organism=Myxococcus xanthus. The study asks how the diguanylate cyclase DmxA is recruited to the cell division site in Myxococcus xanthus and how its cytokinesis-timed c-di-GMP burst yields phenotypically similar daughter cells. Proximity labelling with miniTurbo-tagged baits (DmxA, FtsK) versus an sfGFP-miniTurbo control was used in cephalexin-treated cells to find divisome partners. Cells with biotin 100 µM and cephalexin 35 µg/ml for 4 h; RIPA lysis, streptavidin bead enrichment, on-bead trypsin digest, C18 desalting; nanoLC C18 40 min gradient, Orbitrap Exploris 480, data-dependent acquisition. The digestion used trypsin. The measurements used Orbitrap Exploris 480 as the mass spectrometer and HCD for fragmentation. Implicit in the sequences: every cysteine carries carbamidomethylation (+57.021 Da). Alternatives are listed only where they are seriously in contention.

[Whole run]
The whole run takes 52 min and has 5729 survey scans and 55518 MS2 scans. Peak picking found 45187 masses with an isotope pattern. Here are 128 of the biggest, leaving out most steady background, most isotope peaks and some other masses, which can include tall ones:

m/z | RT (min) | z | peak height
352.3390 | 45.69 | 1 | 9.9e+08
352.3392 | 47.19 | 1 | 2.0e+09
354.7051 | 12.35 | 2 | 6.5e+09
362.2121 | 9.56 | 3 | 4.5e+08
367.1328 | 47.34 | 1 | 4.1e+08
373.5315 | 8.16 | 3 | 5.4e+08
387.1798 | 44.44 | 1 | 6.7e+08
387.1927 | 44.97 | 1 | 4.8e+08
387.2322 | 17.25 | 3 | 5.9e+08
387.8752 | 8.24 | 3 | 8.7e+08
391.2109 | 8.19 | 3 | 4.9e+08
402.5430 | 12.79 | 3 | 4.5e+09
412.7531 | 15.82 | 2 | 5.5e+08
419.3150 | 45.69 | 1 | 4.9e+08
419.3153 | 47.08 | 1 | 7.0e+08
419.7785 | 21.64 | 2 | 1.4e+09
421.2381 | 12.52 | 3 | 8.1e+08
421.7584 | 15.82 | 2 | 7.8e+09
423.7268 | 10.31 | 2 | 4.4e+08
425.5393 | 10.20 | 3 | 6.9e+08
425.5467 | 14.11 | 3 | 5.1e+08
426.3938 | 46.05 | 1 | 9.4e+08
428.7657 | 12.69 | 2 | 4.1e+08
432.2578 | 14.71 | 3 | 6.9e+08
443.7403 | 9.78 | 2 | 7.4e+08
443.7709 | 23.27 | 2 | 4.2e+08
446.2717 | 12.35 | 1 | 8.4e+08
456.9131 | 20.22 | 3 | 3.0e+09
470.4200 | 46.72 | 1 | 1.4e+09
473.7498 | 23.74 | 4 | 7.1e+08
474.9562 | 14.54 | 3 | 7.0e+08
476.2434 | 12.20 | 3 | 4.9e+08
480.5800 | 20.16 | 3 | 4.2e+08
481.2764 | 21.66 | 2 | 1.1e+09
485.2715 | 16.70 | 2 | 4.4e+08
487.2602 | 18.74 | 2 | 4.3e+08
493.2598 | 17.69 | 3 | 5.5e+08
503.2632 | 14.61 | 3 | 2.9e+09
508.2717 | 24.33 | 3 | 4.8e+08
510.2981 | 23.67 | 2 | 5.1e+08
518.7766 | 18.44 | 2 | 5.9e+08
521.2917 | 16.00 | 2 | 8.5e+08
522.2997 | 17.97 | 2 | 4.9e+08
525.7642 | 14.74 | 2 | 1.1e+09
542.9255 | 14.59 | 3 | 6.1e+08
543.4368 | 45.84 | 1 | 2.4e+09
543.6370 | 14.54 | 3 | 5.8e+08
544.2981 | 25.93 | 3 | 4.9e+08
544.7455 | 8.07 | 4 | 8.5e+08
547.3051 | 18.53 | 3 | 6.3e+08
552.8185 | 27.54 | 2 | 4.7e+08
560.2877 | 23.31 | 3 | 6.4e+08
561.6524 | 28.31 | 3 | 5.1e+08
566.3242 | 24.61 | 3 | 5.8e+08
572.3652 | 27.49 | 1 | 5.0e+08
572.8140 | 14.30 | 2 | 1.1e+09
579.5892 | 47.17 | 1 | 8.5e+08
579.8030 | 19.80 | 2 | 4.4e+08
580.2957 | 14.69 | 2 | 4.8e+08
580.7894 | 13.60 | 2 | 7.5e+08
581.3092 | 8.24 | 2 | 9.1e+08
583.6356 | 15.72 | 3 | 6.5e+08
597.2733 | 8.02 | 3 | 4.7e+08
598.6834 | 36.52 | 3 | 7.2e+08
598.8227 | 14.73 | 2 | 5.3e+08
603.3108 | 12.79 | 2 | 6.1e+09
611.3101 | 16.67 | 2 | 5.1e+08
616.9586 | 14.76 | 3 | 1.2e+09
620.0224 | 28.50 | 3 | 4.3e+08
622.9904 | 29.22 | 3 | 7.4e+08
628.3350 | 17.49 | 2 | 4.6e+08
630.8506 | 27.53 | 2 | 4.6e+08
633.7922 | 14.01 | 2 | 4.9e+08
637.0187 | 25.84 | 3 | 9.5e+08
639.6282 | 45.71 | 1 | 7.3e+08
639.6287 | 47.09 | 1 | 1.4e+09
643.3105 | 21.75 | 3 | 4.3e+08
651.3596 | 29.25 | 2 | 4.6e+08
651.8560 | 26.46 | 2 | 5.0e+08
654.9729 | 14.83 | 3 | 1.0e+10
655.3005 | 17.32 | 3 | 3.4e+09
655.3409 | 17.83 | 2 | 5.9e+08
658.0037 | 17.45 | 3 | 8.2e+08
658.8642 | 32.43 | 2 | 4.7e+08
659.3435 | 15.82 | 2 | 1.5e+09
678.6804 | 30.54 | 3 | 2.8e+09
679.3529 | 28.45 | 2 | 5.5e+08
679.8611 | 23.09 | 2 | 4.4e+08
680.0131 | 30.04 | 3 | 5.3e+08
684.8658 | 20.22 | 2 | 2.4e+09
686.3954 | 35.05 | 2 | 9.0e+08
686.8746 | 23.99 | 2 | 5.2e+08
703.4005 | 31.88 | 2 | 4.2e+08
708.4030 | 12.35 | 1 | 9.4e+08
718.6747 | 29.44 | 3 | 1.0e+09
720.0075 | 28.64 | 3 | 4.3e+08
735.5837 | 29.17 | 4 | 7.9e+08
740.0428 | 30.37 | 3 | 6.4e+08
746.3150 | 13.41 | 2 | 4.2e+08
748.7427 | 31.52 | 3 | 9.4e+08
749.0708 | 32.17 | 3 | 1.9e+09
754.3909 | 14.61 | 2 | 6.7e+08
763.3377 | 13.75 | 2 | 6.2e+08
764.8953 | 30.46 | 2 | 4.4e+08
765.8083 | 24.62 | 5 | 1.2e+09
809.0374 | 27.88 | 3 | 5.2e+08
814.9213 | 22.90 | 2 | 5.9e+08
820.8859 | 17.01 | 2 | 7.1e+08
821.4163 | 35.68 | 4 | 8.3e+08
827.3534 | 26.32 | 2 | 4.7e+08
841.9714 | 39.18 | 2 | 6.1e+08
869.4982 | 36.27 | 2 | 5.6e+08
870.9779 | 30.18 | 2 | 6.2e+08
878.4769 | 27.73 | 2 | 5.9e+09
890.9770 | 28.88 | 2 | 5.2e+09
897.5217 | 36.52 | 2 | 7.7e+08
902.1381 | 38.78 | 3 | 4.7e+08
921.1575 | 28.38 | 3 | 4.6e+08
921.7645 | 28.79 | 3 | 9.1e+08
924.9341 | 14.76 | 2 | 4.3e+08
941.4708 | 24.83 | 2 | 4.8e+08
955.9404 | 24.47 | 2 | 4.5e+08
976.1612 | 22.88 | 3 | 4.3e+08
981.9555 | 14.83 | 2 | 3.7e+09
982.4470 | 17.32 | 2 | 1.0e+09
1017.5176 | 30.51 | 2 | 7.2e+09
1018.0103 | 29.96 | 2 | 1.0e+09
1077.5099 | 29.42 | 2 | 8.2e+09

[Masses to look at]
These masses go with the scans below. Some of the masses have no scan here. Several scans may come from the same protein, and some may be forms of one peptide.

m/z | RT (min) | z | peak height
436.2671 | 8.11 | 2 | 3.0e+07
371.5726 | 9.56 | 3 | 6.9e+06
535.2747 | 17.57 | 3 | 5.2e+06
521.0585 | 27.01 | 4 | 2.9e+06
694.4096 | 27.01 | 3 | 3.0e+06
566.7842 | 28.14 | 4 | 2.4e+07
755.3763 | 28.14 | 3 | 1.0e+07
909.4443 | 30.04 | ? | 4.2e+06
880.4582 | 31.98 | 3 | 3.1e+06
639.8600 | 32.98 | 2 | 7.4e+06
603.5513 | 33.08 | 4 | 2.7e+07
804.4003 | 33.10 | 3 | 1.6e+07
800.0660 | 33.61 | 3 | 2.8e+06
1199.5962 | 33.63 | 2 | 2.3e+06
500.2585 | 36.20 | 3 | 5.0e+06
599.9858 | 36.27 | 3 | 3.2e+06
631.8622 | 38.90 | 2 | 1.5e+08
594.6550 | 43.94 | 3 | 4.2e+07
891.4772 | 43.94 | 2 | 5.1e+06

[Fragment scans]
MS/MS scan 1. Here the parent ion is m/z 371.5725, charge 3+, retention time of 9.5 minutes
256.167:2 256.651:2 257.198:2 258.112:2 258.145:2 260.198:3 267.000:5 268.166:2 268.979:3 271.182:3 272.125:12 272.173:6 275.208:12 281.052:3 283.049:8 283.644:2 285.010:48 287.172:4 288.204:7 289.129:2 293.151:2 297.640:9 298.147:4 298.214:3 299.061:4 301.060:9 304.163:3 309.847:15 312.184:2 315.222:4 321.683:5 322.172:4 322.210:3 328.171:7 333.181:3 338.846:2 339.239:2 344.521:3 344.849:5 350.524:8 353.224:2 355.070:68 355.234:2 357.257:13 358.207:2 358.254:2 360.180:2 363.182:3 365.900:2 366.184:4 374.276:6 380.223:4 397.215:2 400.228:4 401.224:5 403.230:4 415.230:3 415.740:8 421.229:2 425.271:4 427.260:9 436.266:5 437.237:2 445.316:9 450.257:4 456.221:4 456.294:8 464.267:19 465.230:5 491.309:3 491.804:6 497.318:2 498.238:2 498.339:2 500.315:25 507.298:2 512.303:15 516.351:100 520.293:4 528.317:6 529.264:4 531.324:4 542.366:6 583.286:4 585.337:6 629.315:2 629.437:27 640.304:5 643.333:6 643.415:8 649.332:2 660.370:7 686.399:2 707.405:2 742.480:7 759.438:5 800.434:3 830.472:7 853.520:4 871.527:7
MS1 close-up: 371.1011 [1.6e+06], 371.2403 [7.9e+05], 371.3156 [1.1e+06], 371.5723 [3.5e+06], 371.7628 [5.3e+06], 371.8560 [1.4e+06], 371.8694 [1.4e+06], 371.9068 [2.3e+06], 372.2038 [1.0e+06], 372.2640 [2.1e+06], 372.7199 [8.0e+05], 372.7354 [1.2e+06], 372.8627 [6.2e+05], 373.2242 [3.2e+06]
Candidates:
- IKEVTGKPIK	moderate, 75%
- another sequence or form	very low, 25%
Protein: Signal recognition particle protein (ffh, Q1D2W0), if the peptide is right
Matched peaks:
y2: 260.198
y6^2: 322.210
y3-18: 339.239
b3-18: 353.224
p-17^3: 365.900
b8^2: 427.260
y8^2: 436.266
y9-18^2: 491.309
y9-17^2: 491.804
y9^2: 500.315
y5: 542.366
y6: 643.415
y7: 742.480
b8: 853.520
y8: 871.527

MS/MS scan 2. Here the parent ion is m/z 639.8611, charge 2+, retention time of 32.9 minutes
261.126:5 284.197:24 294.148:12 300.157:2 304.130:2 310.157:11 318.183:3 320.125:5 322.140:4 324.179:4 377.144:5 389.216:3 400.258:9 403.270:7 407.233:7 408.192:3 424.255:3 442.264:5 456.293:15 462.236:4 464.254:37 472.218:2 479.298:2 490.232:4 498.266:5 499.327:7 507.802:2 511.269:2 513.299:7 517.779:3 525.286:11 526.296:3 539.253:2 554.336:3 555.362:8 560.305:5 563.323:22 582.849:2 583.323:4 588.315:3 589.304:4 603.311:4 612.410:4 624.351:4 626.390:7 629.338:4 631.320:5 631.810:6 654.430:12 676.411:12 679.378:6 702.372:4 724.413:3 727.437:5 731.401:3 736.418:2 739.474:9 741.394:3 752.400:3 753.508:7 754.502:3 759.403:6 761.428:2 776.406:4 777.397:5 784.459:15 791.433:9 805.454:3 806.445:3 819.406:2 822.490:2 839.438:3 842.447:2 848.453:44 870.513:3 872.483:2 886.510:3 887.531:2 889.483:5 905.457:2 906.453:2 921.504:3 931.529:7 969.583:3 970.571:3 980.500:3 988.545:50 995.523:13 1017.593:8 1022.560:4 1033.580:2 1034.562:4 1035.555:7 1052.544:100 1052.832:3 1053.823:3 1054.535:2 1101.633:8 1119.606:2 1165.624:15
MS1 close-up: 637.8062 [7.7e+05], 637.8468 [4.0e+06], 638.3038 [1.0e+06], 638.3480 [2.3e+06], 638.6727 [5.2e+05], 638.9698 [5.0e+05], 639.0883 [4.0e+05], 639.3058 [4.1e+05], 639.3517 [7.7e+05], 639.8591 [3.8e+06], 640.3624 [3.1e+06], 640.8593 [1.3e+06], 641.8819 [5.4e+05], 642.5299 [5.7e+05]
Candidates:
- ILGFGDIVGLM[Oxidation]K	very high, 99%
Protein: Signal recognition particle protein (ffh, Q1D2W0)
Matched peaks:
b3: 284.197
y2: 294.148
LGF internal: 318.183
FGD internal: 320.125
GFGD internal: 377.144
y4-64: 400.258
y3: 407.233
y4: 464.254
y9^2: 498.266
y5-64: 499.327
y5: 563.323
y11^2: 583.323
b6: 603.311
y6-64: 612.410
y6: 676.411
y7-64: 727.437
y8-64: 784.459
y7: 791.433
y8: 848.453
b9: 872.483
y9-64: 931.529
y10-64: 988.545
y9: 995.523
y10: 1052.544
y11-64: 1101.633
y11: 1165.624
Likely co-fragmented peptide: LM[Oxidation]FMILAPTPK (2+), giving b2 261.126, b3 408.192, y4 442.264, y6 626.390, y7 739.474, y8 870.513

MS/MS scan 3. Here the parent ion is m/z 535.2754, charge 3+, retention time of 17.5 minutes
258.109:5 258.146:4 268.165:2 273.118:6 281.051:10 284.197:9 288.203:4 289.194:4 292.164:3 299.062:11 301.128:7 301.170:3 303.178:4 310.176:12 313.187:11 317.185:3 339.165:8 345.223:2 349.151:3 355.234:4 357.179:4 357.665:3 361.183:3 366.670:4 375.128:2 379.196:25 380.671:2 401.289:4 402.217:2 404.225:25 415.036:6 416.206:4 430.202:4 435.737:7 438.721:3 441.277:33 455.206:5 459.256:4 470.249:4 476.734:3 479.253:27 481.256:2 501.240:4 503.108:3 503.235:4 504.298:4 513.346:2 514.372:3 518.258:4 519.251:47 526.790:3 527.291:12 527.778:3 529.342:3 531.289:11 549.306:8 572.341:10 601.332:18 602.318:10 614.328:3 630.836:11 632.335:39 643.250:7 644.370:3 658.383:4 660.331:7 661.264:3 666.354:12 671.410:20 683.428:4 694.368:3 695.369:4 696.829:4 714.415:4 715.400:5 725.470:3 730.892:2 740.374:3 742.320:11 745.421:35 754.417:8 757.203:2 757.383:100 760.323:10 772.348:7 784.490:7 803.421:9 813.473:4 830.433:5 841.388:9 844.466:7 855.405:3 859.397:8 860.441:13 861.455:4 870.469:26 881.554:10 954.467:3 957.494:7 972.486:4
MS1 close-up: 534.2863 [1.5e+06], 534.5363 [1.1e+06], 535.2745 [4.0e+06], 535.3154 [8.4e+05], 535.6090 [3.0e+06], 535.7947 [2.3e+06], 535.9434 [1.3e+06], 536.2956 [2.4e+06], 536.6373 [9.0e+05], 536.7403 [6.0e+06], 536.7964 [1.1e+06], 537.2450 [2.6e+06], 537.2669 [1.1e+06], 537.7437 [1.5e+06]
Candidates:
- EQKCDVVLIDTAGR	low, 50%
- EQKCDVVIIDTAGR	low, 50%
These differ only by I and L, which have the same mass.
Protein: Signal recognition particle protein (ffh, Q1D2W0)
Matched peaks, taking the likeliest candidate:
b2: 258.109
y3: 303.178
b6^2: 380.671
y4: 404.225
b7^2: 430.202
y5-18: 501.240
y5: 519.251
y6-18: 614.328
y6: 632.335
b5-18: 643.250
b5: 661.264
b6-18: 742.320
y7: 745.421
b6: 760.323
b7-18: 841.388
b7: 859.397
b8-18: 954.467
b8: 972.486
Likely co-fragmented peptide: TSPLVLTNPK (2+), giving y4 459.256, y5 572.341, y6 671.410, y7 784.490

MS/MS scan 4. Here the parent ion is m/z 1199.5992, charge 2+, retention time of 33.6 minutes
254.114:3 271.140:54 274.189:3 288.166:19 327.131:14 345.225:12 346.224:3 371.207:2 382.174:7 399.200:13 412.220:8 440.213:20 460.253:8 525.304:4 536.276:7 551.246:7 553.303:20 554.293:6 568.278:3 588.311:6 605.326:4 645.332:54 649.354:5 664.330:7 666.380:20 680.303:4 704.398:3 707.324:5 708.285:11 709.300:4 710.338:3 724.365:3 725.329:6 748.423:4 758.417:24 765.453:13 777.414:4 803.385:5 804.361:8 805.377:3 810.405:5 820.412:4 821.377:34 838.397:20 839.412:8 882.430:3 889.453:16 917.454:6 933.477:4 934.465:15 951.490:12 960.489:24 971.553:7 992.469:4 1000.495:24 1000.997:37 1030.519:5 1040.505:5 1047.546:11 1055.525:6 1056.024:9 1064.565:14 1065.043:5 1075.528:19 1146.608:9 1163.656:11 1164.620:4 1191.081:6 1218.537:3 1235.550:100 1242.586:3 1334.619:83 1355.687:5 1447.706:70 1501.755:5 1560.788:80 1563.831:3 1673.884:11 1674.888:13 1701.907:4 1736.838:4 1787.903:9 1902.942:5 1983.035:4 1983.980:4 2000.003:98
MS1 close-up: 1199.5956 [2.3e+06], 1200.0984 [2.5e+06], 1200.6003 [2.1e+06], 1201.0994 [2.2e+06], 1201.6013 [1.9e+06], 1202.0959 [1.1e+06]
Candidates:
- GNVQPDNILLVCDAMIGQDAVR	very high, 99%
Protein: Signal recognition particle protein (ffh, Q1D2W0)
Matched peaks:
b3-17: 254.114
b3: 271.140
y2: 274.189
PDN internal: 327.131
y3: 345.225
a4: 371.207
b4-17: 382.174
b4: 399.200
VQPD internal: 440.213
y4: 460.253
PDNIL internal: 553.303
y5: 588.311
y6: 645.332
PDNILL internal: 666.380
b7-18: 707.324
b7-17: 708.285
y13^2: 724.365
b7: 725.329
y7: 758.417
b8-17: 821.377
b8: 838.397
y8: 889.453
b9-18: 933.477
b9-17: 934.465
b9: 951.490
y9: 960.489
y18^2: 1000.495
y18^2 iso1: 1000.997
b10-17: 1047.546
y19-18^2: 1055.525
y19-17^2: 1056.024
b10: 1064.565
y10: 1075.528
b11-17: 1146.608
b11: 1163.656
p-17^2: 1191.081
y11-17: 1218.537
y11: 1235.550
y12: 1334.619
y13: 1447.706
y14: 1560.788
y15: 1673.884
y15 iso1: 1674.888
b16-17: 1736.838
y16: 1787.903
y17: 1902.942
y18: 2000.003

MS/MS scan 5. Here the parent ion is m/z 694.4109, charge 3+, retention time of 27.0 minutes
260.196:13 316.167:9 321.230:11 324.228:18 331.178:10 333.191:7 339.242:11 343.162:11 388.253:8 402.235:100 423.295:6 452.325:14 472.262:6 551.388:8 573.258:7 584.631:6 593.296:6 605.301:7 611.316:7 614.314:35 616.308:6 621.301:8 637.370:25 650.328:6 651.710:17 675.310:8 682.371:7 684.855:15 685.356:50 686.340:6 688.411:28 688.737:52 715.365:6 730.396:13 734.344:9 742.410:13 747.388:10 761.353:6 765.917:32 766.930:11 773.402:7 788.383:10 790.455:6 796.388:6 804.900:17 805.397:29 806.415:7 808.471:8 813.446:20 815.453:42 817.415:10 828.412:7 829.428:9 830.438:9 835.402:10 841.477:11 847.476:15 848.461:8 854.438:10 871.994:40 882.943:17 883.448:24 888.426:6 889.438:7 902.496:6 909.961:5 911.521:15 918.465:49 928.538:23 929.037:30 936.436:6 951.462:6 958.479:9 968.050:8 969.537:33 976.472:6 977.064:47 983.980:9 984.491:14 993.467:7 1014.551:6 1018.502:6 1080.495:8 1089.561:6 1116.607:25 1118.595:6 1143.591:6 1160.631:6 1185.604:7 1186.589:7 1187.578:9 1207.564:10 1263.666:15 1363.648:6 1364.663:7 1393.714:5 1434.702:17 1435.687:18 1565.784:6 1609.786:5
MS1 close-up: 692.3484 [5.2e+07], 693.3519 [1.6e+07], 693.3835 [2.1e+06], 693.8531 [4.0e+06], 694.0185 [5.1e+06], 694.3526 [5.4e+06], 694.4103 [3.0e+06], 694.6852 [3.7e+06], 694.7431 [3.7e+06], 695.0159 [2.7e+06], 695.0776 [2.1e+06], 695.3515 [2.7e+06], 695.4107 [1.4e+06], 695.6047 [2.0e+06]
Candidates:
- KPLLVAADIYRPAAVDQLK	very high, 99%
Protein: Signal recognition particle protein (ffh, Q1D2W0)
Matched peaks:
y2: 260.196
b3-18: 321.230
PLL internal: 324.228
b3: 339.242
VDQ internal: 343.162
y3: 388.253
PLLV internal: 423.295
b4: 452.325
b5: 551.388
y11^2: 637.370
y18^3: 651.710
p-18^3: 688.411
p-17^3: 688.737
y13^2: 730.396
y14^2: 765.917
y15^2: 815.453
y8: 841.477
b16^2: 847.476
y16^2: 871.994
b17-18^2: 902.496
b17^2: 911.521
y17^2: 928.538
y17^2 iso1: 929.037
b18^2: 968.050
y18^2: 977.064
y10: 1160.631
Likely co-fragmented peptide: IMAGVDTEFFGVAKPDPSAK (3+), giving b3 316.167, y4 402.235, b5 472.262, y6 614.314, y7 742.410, y8 813.446, y10 969.537, y11 1116.607, y12 1263.666

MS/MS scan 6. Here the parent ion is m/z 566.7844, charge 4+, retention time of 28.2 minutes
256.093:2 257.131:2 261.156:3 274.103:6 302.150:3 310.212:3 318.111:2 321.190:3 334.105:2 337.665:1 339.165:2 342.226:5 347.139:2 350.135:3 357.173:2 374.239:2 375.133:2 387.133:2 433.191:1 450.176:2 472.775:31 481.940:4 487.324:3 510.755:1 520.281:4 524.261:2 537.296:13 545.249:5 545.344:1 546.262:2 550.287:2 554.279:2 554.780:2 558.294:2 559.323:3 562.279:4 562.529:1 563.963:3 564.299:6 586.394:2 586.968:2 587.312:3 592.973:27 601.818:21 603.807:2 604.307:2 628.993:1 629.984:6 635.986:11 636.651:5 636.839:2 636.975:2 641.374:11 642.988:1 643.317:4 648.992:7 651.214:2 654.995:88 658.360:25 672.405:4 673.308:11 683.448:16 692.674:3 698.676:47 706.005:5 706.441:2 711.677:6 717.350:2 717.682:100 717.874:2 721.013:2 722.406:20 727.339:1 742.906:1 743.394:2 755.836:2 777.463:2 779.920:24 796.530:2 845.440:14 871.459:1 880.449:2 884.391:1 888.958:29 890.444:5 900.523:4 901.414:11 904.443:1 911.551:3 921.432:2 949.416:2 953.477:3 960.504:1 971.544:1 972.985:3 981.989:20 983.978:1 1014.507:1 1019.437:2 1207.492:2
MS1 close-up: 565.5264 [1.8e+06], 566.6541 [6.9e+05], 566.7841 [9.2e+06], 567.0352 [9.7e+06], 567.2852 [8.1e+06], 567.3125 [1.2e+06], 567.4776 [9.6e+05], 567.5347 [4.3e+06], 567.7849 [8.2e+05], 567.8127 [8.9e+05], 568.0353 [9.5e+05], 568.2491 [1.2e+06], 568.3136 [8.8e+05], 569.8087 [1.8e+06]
Candidates:
- LGMGESMDKLEEFRPAGLAGR	very high, 99%
Protein: Signal recognition particle protein (ffh, Q1D2W0)
Matched peaks:
GES-18 internal: 256.093
GES internal: 274.103
b3: 302.150
MGE internal: 318.111
y7^2: 321.190
SMD internal: 334.105
GMGE internal: 375.133
y9^2: 472.775
y13^3: 481.940
y14^3: 520.281
y19^4: 524.261
y10^2: 537.296
p-18^4: 562.279
p-17^4: 562.529
y15^3: 563.963
y15^3 iso1: 564.299
y16^3: 592.973
y11^2: 601.818
y17^3: 635.986
y7: 641.374
y18^3: 654.995
y12^2: 658.360
y19^3: 698.676
y20^3: 717.682
y13^2: 722.406
y14^2: 779.920
y15^2: 845.440
y16-17^2: 880.449
y16^2: 888.958
b9: 949.416
y17^2: 953.477
y18-18^2: 972.985
y18^2: 981.989

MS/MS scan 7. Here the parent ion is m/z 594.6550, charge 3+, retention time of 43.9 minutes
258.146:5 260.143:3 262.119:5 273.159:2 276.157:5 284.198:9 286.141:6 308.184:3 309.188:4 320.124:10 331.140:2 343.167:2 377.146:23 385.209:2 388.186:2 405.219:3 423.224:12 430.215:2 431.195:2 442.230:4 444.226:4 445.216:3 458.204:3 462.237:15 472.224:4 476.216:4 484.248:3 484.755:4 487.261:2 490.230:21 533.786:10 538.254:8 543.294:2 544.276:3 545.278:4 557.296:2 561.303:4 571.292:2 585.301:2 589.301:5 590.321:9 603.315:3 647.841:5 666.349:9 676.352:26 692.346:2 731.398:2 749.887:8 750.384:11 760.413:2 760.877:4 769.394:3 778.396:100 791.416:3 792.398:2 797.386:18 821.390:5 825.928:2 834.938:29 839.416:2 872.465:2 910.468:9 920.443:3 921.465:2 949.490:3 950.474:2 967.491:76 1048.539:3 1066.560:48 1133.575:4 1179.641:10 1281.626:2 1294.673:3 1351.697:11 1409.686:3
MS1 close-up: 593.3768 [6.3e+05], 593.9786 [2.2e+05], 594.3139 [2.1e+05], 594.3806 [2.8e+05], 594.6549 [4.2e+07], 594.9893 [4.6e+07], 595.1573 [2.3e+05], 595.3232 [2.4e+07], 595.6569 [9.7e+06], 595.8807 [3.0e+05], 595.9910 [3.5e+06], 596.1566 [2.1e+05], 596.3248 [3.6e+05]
Relative to scan 2, the neutral mass is about 503.24 Da heavier. Shared peaks include scan 2's b3 and b6. Shifted by that mass: that scan's y2 to 797.386 (y6 here), y3 to 910.468 (y7 here), y4 to 967.491 (y8 here), y5 to 1066.560 (y9 here), y6 to 1179.641 (y10 here).
Candidates:
- ILGFGDIVGLMKDFEK	very high, 99%
Protein: Signal recognition particle protein (ffh, Q1D2W0)
Matched peaks:
y2-18: 258.146
MK internal: 260.143
GFG internal: 262.119
y2: 276.157
b3: 284.198
GDI internal: 286.141
FGD internal: 320.124
GFGD internal: 377.146
GDIV internal: 385.209
y3-18: 405.219
y3: 423.224
y8^2: 484.248
y9^2: 533.786
y4: 538.254
b6-18: 585.301
y10^2: 590.321
b6: 603.315
y11^2: 647.841
y5: 666.349
y12^2: 676.352
y13^2: 749.887
y13^2 iso1: 750.384
y14-18^2: 769.394
y14^2: 778.396
y6: 797.386
y15-18^2: 825.928
y15^2: 834.938
y7: 910.468
y8-18: 949.490
y8-17: 950.474
y8: 967.491
y9-18: 1048.539
y9: 1066.560
y10: 1179.641
y11: 1294.673
y12: 1351.697

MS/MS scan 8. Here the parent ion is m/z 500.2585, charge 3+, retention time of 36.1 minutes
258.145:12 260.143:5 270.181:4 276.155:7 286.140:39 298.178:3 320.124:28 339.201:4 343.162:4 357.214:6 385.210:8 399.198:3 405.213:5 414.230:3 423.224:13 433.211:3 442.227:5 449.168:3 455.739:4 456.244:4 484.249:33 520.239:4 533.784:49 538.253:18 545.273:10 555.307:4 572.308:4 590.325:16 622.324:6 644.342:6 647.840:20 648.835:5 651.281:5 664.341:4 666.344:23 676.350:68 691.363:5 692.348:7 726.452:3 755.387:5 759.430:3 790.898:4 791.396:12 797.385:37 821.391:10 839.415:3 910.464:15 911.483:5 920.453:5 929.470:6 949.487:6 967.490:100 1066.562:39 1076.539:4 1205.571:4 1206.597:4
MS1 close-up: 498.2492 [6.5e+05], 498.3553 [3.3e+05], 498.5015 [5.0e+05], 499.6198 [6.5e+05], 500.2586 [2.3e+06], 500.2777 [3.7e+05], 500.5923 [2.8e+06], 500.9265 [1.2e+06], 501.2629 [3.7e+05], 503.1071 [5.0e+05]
Against scan 7, the neutral mass is about 283.19 Da lighter. Shared peaks include scan 7's y7, y8, y8^2, y9, y9^2, y10^2, y11^2 and y12^2. Moved by the same mass: scan 7's b6 to 320.124 (b3 here).
Candidates:
- FGDIVGLMKDFEK	very high, 99%
Protein: Signal recognition particle protein (ffh, Q1D2W0)
Matched peaks:
y2-18: 258.145
MK internal: 260.143
IVG internal: 270.181
y2: 276.155
GDI internal: 286.140
b3: 320.124
GDIV internal: 385.210
y6^2: 399.198
y3-18: 405.213
y3: 423.224
b4: 433.211
y7^2: 455.739
y7^2 iso1: 456.244
y8^2: 484.249
y4-18: 520.239
y9^2: 533.784
y4: 538.253
y10^2: 590.325
y11^2: 647.840
y5: 666.344
y12^2: 676.350
y6: 797.385
y7: 910.464
y8-18: 949.487
y8: 967.490
y9: 1066.562
b10: 1076.539
b11-17: 1206.597

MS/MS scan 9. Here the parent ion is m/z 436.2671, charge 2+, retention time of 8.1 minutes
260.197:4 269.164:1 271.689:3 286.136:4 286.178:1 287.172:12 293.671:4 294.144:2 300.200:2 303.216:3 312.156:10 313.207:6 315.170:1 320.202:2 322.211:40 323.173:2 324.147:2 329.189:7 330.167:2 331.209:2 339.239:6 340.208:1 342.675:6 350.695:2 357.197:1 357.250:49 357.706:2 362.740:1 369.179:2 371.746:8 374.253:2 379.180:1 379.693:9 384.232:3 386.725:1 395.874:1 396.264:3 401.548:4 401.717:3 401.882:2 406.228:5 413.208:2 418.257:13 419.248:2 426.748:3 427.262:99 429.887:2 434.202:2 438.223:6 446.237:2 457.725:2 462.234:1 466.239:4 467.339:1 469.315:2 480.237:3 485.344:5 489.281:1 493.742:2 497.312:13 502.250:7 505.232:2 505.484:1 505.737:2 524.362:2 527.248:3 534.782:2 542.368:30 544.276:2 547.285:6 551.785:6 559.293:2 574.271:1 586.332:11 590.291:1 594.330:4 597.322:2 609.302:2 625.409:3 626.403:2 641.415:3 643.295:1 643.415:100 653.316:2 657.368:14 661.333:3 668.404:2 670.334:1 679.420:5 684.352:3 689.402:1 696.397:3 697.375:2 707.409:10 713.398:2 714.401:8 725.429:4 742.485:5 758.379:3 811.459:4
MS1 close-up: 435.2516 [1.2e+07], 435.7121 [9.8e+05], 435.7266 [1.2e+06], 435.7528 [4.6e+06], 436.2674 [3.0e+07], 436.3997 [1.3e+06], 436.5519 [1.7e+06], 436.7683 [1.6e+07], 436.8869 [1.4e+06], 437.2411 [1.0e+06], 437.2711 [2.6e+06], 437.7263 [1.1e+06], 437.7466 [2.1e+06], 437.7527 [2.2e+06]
Candidates:
- EVTGKPIK	very high, 99%
Protein: Signal recognition particle protein (ffh, Q1D2W0)
Matched peaks:
y2: 260.197
TGK-18 internal: 269.164
y5^2: 271.689
TGK internal: 287.172
b3-18: 312.156
y6-18^2: 313.207
y6^2: 322.211
b3: 330.167
y3-18: 339.239
y3: 357.250
y7-18^2: 362.740
b4-18: 369.179
y7^2: 371.746
GKPI internal: 396.264
p-18^2: 427.262
y4-18: 467.339
y4: 485.344
y5: 542.368
b6-18: 594.330
y6-18: 625.409
y6: 643.415
b7-18: 707.409
b7: 725.429
y7: 742.485

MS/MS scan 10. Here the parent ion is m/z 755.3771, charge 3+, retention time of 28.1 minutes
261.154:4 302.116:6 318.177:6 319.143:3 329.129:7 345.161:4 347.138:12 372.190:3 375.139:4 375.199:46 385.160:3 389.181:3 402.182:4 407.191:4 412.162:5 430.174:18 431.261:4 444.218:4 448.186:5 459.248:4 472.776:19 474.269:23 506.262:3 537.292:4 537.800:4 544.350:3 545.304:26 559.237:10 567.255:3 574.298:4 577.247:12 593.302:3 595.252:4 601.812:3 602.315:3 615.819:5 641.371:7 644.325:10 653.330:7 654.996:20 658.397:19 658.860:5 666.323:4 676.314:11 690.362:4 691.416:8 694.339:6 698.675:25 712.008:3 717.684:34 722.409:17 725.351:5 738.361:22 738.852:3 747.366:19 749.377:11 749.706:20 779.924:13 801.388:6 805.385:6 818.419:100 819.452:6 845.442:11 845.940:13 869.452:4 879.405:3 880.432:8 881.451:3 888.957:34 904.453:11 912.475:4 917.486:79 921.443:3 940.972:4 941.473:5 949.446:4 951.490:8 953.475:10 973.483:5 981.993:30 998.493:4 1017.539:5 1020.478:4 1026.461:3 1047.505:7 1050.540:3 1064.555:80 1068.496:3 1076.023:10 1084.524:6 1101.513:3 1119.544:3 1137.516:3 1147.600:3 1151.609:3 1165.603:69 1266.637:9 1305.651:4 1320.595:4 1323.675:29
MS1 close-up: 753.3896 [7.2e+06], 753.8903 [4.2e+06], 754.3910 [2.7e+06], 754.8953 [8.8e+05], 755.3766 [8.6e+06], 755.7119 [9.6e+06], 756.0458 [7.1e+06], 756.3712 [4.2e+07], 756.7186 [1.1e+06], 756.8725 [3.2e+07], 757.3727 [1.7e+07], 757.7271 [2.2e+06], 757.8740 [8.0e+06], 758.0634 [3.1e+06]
The same neutral mass as scan 6, at another charge and at about the same time. Recurring here: that scan's y14^2, y15^2, y16^2, y17^2, y18^2, y18^3, y19^3 and y20^3.
Candidates:
- LGMGESMDKLEEFRPAGLAGR	very high, 99%
Protein: Signal recognition particle protein (ffh, Q1D2W0)
Matched peaks:
y9^2: 472.776
y10^2: 537.292
y11-17^2: 593.302
y11^2: 601.812
y11^2 iso1: 602.315
y7: 641.371
y18^3: 654.996
y19^3: 698.675
y20^3: 717.684
y13^2: 722.409
p-18^3: 749.377
p-17^3: 749.706
y14^2: 779.924
y15^2: 845.442
y15^2 iso1: 845.940
y16-17^2: 880.432
y16^2: 888.957
y17^2: 953.475
y18-17^2: 973.483
y18^2: 981.993
y19^2: 1047.505
y20^2: 1076.023
b12: 1320.595

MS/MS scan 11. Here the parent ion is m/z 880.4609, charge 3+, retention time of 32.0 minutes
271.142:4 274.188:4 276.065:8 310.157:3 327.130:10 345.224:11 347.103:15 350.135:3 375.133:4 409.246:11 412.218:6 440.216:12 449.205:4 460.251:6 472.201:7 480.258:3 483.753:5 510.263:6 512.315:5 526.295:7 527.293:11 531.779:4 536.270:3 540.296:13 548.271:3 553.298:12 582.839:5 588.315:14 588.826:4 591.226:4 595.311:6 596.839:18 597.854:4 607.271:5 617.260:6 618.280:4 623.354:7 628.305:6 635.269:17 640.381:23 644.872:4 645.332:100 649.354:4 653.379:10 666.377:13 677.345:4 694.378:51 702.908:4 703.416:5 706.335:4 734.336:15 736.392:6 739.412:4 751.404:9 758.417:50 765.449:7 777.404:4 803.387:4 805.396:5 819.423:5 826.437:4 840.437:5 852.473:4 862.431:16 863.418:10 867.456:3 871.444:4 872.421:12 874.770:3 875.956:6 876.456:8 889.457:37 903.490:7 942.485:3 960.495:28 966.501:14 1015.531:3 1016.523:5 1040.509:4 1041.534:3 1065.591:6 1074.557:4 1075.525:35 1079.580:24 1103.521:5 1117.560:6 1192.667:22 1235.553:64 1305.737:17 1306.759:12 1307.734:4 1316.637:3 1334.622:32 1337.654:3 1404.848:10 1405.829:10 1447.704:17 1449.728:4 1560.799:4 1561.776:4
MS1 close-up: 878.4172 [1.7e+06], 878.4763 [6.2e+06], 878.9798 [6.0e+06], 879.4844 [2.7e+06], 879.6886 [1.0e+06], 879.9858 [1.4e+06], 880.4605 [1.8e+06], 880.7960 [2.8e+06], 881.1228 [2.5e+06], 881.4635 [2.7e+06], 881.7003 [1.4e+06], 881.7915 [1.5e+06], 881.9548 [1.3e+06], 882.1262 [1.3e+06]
Relative to scan 4, the neutral mass is about 241.18 Da heavier. The peaks in common include that scan's y7, y8, y9, y10, y11, y12, y13 and y14. Shifted by that mass: that scan's b3 to 512.315 (b5 here), b4 to 640.381 (b6 here), b7 to 966.501 (b9 here), b8 to 1079.580 (b10 here), b9 to 1192.667 (b11 here).
Candidates:
- IKGNVQPDNILLVCDAMIGQDAVR	very high, 99%
Protein: Signal recognition particle protein (ffh, Q1D2W0)
Matched peaks:
GNV internal: 271.142
y2: 274.188
CD internal: 276.065
PDN internal: 327.130
y3: 345.224
CDA internal: 347.103
VCD internal: 375.133
VQPD internal: 440.216
y4: 460.251
b9^2: 483.753
b5: 512.315
b10-17^2: 531.779
b10^2: 540.296
PDNIL internal: 553.298
y5: 588.315
b11^2: 596.839
y11^2: 618.280
b6-17: 623.354
y6-17: 628.305
b6: 640.381
b12-17^2: 644.872
y6: 645.332
b12^2: 653.379
b13^2: 702.908
b13^2 iso1: 703.416
y7: 758.417
b15^2: 840.437
b16-17^2: 867.456
y8-18: 871.444
y8-17: 872.421
b16^2: 875.956
b16^2 iso1: 876.456
y8: 889.457
y9-18: 942.485
y9: 960.495
b9: 966.501
y10: 1075.525
b10: 1079.580
b11: 1192.667
y11: 1235.553
b12: 1305.737
y12: 1334.622
y13: 1447.704
y14: 1560.799

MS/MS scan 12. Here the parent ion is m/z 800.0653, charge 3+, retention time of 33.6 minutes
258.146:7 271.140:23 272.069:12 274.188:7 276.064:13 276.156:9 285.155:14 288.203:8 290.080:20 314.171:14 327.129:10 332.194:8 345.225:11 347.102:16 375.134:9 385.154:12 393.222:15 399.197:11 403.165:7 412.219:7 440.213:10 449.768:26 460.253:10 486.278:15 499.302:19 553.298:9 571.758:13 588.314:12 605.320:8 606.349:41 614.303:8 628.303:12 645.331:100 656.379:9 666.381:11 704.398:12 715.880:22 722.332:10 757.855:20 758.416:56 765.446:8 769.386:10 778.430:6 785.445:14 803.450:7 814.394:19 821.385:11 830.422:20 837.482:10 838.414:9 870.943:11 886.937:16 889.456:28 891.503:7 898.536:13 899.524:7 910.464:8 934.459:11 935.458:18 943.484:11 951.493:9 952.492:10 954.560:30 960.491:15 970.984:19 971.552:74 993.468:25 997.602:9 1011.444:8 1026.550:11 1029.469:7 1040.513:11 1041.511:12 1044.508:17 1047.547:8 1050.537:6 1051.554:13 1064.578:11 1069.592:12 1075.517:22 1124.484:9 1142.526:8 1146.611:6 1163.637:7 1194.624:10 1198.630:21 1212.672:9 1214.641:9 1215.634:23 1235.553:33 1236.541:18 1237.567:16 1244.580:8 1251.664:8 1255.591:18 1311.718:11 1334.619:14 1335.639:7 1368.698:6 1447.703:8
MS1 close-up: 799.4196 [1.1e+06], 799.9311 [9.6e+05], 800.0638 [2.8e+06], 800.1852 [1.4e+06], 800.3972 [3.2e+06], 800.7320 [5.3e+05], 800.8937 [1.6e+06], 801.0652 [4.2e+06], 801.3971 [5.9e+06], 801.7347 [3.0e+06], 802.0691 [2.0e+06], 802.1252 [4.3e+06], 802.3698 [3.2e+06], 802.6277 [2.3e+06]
The same neutral mass as scan 4, in a different charge state and at about the same time. Recurring here: scan 4's y6, y7, y8, y9, y10, y11, y12 and y13.
Candidates:
- GNVQPDNILLVCDAMIGQDAVR	very high, 99%
Protein: Signal recognition particle protein (ffh, Q1D2W0)
Matched peaks:
b3: 271.140
y2: 274.188
PDN internal: 327.129
y3: 345.225
CDA internal: 347.102
VCD internal: 375.134
b4: 399.197
VQPD internal: 440.213
y4: 460.253
LLVC internal: 486.278
PDNIL internal: 553.298
y5: 588.314
y6-17: 628.303
y6: 645.331
PDNILL internal: 666.381
y7: 758.416
b8-17: 821.385
b8: 838.414
y8: 889.456
b9-17: 934.459
b9: 951.493
b9 iso1: 952.492
y9: 960.491
b10-17: 1047.547
b10: 1064.578
y10: 1075.517
b11-17: 1146.611
b11: 1163.637
y11: 1235.553
y12: 1334.619
y13: 1447.703
Likely co-fragmented peptide: AVVAHHAVLVVDVLGTSEFGPAPVPDKVDEK (4+), giving y2 276.156, b8 785.445, y7 830.422, b10 997.602, y9 1026.550, y12 1251.664

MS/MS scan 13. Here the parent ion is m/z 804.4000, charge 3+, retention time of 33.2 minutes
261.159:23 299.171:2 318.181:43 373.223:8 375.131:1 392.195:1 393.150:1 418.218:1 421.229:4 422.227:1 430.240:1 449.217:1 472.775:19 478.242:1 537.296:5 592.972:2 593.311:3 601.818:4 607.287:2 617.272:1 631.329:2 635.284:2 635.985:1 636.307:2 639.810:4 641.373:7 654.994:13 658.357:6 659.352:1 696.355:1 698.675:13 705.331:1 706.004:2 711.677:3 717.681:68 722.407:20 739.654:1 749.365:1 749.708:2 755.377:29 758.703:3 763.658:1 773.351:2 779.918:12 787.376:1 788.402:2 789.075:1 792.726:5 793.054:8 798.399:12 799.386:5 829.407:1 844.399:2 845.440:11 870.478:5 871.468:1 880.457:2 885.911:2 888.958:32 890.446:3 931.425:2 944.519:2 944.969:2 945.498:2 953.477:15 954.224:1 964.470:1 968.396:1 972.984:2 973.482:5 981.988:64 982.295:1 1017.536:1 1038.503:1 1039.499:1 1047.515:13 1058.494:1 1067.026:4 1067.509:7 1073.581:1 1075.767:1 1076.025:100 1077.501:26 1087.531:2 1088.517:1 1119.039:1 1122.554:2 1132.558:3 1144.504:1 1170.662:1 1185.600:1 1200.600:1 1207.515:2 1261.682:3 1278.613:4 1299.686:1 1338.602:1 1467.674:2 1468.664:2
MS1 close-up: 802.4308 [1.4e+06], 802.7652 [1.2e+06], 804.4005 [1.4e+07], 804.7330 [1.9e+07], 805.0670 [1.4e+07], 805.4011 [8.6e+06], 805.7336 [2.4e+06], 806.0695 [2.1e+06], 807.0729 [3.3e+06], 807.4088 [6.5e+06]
Relative to scan 10, this peptide measures about 147.07 Da heavier. Shared peaks include that scan's y15^2, y16^2, y17^2, y18^2, y19^2, y19^3, y20^2 and y20^3.
Candidates:
- FLGMGESMDKLEEFRPAGLAGR	very high, 99%
Protein: Signal recognition particle protein (ffh, Q1D2W0)
Matched peaks:
b2: 261.159
GLAG internal: 299.171
b3: 318.181
GMGE internal: 375.131
a4: 421.229
b4: 449.217
y9^2: 472.775
y10^2: 537.296
y11-17^2: 593.311
y11^2: 601.818
a6: 607.287
b6-18: 617.272
b6: 635.284
y7: 641.373
y12^2: 658.357
y19^3: 698.675
y20^3: 717.681
y13^2: 722.407
y21^3: 755.377
y14^2: 779.918
p-18^3: 798.399
y15^2: 845.440
b15^2: 885.911
y16^2: 888.958
y17-17^2: 944.969
y17^2: 953.477
b9: 968.396
y18-18^2: 972.984
y18-17^2: 973.482
y18^2: 981.988
y19-18^2: 1038.503
y19^2: 1047.515
y20-18^2: 1067.026
y20-17^2: 1067.509
y10: 1073.581
y20^2: 1076.025
b21^2: 1119.039
y21^2: 1132.558
y11-17: 1185.600
b12: 1338.602

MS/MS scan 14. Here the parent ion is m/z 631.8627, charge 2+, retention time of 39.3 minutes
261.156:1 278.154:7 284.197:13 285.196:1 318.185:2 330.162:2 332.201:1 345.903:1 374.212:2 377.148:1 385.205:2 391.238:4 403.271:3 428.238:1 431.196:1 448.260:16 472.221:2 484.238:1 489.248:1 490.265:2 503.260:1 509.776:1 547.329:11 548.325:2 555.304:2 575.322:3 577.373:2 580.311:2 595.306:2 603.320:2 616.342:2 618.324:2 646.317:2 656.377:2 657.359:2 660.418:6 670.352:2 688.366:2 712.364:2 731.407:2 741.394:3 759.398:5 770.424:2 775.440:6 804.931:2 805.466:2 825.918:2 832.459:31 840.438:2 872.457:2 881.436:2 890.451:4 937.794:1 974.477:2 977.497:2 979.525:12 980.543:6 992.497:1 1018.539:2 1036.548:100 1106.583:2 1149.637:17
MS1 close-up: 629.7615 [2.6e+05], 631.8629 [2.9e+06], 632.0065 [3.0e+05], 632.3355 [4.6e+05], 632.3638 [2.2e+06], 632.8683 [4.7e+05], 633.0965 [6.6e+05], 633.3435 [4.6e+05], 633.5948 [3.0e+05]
Compared with scan 2, this peptide measures about 16.00 Da lighter. The peaks in common include scan 2's b3 and b6. Moved by the same mass: scan 2's y2 to 278.154, y3 to 391.238, y4 to 448.260, y5 to 547.329, y6 to 660.418.
Candidates:
- ILGFGDIVGLMK	very high, 99%
Protein: Signal recognition particle protein (ffh, Q1D2W0)
Matched peaks:
y2: 278.154
b3: 284.197
y3-17: 374.212
GFGD internal: 377.148
y3: 391.238
y4: 448.260
y9^2: 490.265
y10-18^2: 509.776
y5: 547.329
y11^2: 575.322
b6: 603.320
y6: 660.418
y7: 775.440
y8: 832.459
y9: 979.525
y10-18: 1018.539
y10: 1036.548
y11: 1149.637

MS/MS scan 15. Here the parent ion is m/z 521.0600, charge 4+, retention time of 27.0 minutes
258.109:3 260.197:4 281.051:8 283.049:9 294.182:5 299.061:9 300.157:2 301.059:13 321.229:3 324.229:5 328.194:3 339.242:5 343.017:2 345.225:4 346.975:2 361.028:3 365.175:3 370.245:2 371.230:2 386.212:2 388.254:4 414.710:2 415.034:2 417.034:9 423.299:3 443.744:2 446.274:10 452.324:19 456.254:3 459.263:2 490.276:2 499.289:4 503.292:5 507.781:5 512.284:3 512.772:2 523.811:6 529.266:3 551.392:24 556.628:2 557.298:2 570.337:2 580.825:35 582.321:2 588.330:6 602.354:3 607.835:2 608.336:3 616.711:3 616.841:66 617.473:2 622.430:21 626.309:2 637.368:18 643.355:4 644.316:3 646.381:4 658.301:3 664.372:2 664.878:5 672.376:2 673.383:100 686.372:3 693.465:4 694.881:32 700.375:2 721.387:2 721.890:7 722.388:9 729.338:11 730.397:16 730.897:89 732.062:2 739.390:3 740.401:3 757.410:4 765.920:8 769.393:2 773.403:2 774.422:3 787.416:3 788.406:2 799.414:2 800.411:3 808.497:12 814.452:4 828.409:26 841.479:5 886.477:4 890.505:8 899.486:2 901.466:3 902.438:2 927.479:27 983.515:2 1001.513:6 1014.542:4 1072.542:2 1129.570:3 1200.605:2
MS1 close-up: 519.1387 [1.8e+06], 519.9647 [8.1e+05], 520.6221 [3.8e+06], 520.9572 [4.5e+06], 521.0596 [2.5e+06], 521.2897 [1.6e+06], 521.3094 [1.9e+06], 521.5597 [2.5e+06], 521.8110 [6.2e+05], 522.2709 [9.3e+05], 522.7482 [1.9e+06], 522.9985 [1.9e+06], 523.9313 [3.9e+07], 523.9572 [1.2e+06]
The same neutral mass as scan 5, at another charge and at about the same time. Shared peaks include scan 5's b4, b5, y2, y3, y8, y11^2, y13^2 and y14^2.
Candidates:
- KPLLVAADIYRPAAVDQLK	very high, 99%
Protein: Signal recognition particle protein (ffh, Q1D2W0)
Matched peaks:
AAD internal: 258.109
y2: 260.197
ADI internal: 300.157
b3-18: 321.229
PLL internal: 324.229
y6-18^2: 328.194
b3: 339.242
y3-18: 370.245
y3-17: 371.230
y3: 388.254
PLLV internal: 423.299
b4: 452.324
y9^2: 499.289
y4: 503.292
b5: 551.392
y10^2: 580.825
y5: 602.354
b6: 622.430
y11^2: 637.368
y6: 673.383
y12-17^2: 686.372
b7: 693.465
y12^2: 694.881
y13-18^2: 721.387
y13-17^2: 721.890
y13-17^2 iso1: 722.388
y13^2: 730.397
y14-17^2: 757.410
y14^2: 765.920
b8: 808.497
y8: 841.479

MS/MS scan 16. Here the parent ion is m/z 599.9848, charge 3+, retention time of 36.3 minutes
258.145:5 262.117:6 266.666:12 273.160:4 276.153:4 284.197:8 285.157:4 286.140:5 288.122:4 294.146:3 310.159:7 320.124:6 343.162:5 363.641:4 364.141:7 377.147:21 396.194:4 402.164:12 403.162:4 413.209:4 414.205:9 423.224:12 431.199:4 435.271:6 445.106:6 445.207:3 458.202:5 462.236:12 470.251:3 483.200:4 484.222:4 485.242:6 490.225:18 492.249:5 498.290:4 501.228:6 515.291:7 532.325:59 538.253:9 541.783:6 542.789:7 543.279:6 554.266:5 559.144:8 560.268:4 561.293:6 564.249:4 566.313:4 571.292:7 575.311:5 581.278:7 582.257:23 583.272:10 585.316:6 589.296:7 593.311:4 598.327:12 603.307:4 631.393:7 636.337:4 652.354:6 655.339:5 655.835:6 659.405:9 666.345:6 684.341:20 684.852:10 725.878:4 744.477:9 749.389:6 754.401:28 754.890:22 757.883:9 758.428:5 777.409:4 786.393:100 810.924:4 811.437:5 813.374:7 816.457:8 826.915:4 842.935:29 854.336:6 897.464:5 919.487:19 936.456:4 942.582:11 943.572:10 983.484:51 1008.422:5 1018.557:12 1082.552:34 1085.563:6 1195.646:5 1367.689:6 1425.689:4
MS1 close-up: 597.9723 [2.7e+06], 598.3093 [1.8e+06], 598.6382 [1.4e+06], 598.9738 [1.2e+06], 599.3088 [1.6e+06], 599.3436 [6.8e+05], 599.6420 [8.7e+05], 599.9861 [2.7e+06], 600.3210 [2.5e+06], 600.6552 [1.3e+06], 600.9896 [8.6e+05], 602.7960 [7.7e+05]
Compared with scan 7, this peptide measures about 15.99 Da heavier. Shared peaks include that scan's b3, b6, y2, y3, y4 and y5. Moved by the same mass, divided by the ion's charge: scan 7's y6 to 813.374, y8 to 983.484, y8^2 to 492.249, y9 to 1082.552, y9^2 to 541.783.
Candidates:
- ILGFGDIVGLM[Oxidation]KDFEK	very high, 99%
Protein: Signal recognition particle protein (ffh, Q1D2W0)
Matched peaks:
y2-18: 258.145
GFG internal: 262.117
y2: 276.153
b3: 284.197
GDI internal: 286.140
FGD internal: 320.124
GFGD internal: 377.147
y3: 423.224
y8^2: 492.249
y4: 538.253
y9^2: 541.783
y10^2: 598.327
b6: 603.307
y11^2: 655.835
y5: 666.345
y12^2: 684.341
y13-64^2: 725.878
y13^2: 757.883
y14^2: 786.393
y6: 813.374
y15^2: 842.935
y8-64: 919.487
y8: 983.484
y9-64: 1018.557
y9: 1082.552
y10: 1195.646
y12: 1367.689

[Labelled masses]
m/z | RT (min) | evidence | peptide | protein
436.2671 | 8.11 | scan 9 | EVTGKPIK | ffh
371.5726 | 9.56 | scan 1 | IKEVTGKPIK (uncertain) | ffh, if the peptide is right
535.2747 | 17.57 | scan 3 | EQKCDVVLIDTAGR (I or L uncertain) | ffh
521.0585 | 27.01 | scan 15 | KPLLVAADIYRPAAVDQLK | ffh
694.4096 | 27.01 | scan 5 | KPLLVAADIYRPAAVDQLK | ffh
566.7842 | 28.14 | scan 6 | LGMGESMDKLEEFRPAGLAGR | ffh
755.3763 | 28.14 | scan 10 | LGMGESMDKLEEFRPAGLAGR | ffh
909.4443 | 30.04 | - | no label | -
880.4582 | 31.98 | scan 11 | IKGNVQPDNILLVCDAMIGQDAVR | ffh
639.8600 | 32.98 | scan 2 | ILGFGDIVGLM[Oxidation]K | ffh
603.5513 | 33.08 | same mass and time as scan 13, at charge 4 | FLGMGESMDKLEEFRPAGLAGR | ffh
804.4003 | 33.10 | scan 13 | FLGMGESMDKLEEFRPAGLAGR | ffh
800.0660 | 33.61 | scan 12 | GNVQPDNILLVCDAMIGQDAVR | ffh
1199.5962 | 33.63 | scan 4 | GNVQPDNILLVCDAMIGQDAVR | ffh
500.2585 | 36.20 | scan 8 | FGDIVGLMKDFEK | ffh
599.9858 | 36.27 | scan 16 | ILGFGDIVGLM[Oxidation]KDFEK | ffh
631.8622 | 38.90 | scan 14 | ILGFGDIVGLMK | ffh
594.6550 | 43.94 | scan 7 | ILGFGDIVGLMKDFEK | ffh
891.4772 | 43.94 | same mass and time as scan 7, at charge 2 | ILGFGDIVGLMKDFEK | ffh

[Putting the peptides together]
- Scans 2, 3, 4, 5, 6, 7, 8, 9, 10, 11, 12, 13, 14, 15 and 16: 10 peptides of Signal recognition particle protein (ffh, Q1D2W0). These scans cover residues 141-159, 190-203, 217-240 and 273-318 of its 548 residues. Scan 1 may belong here too.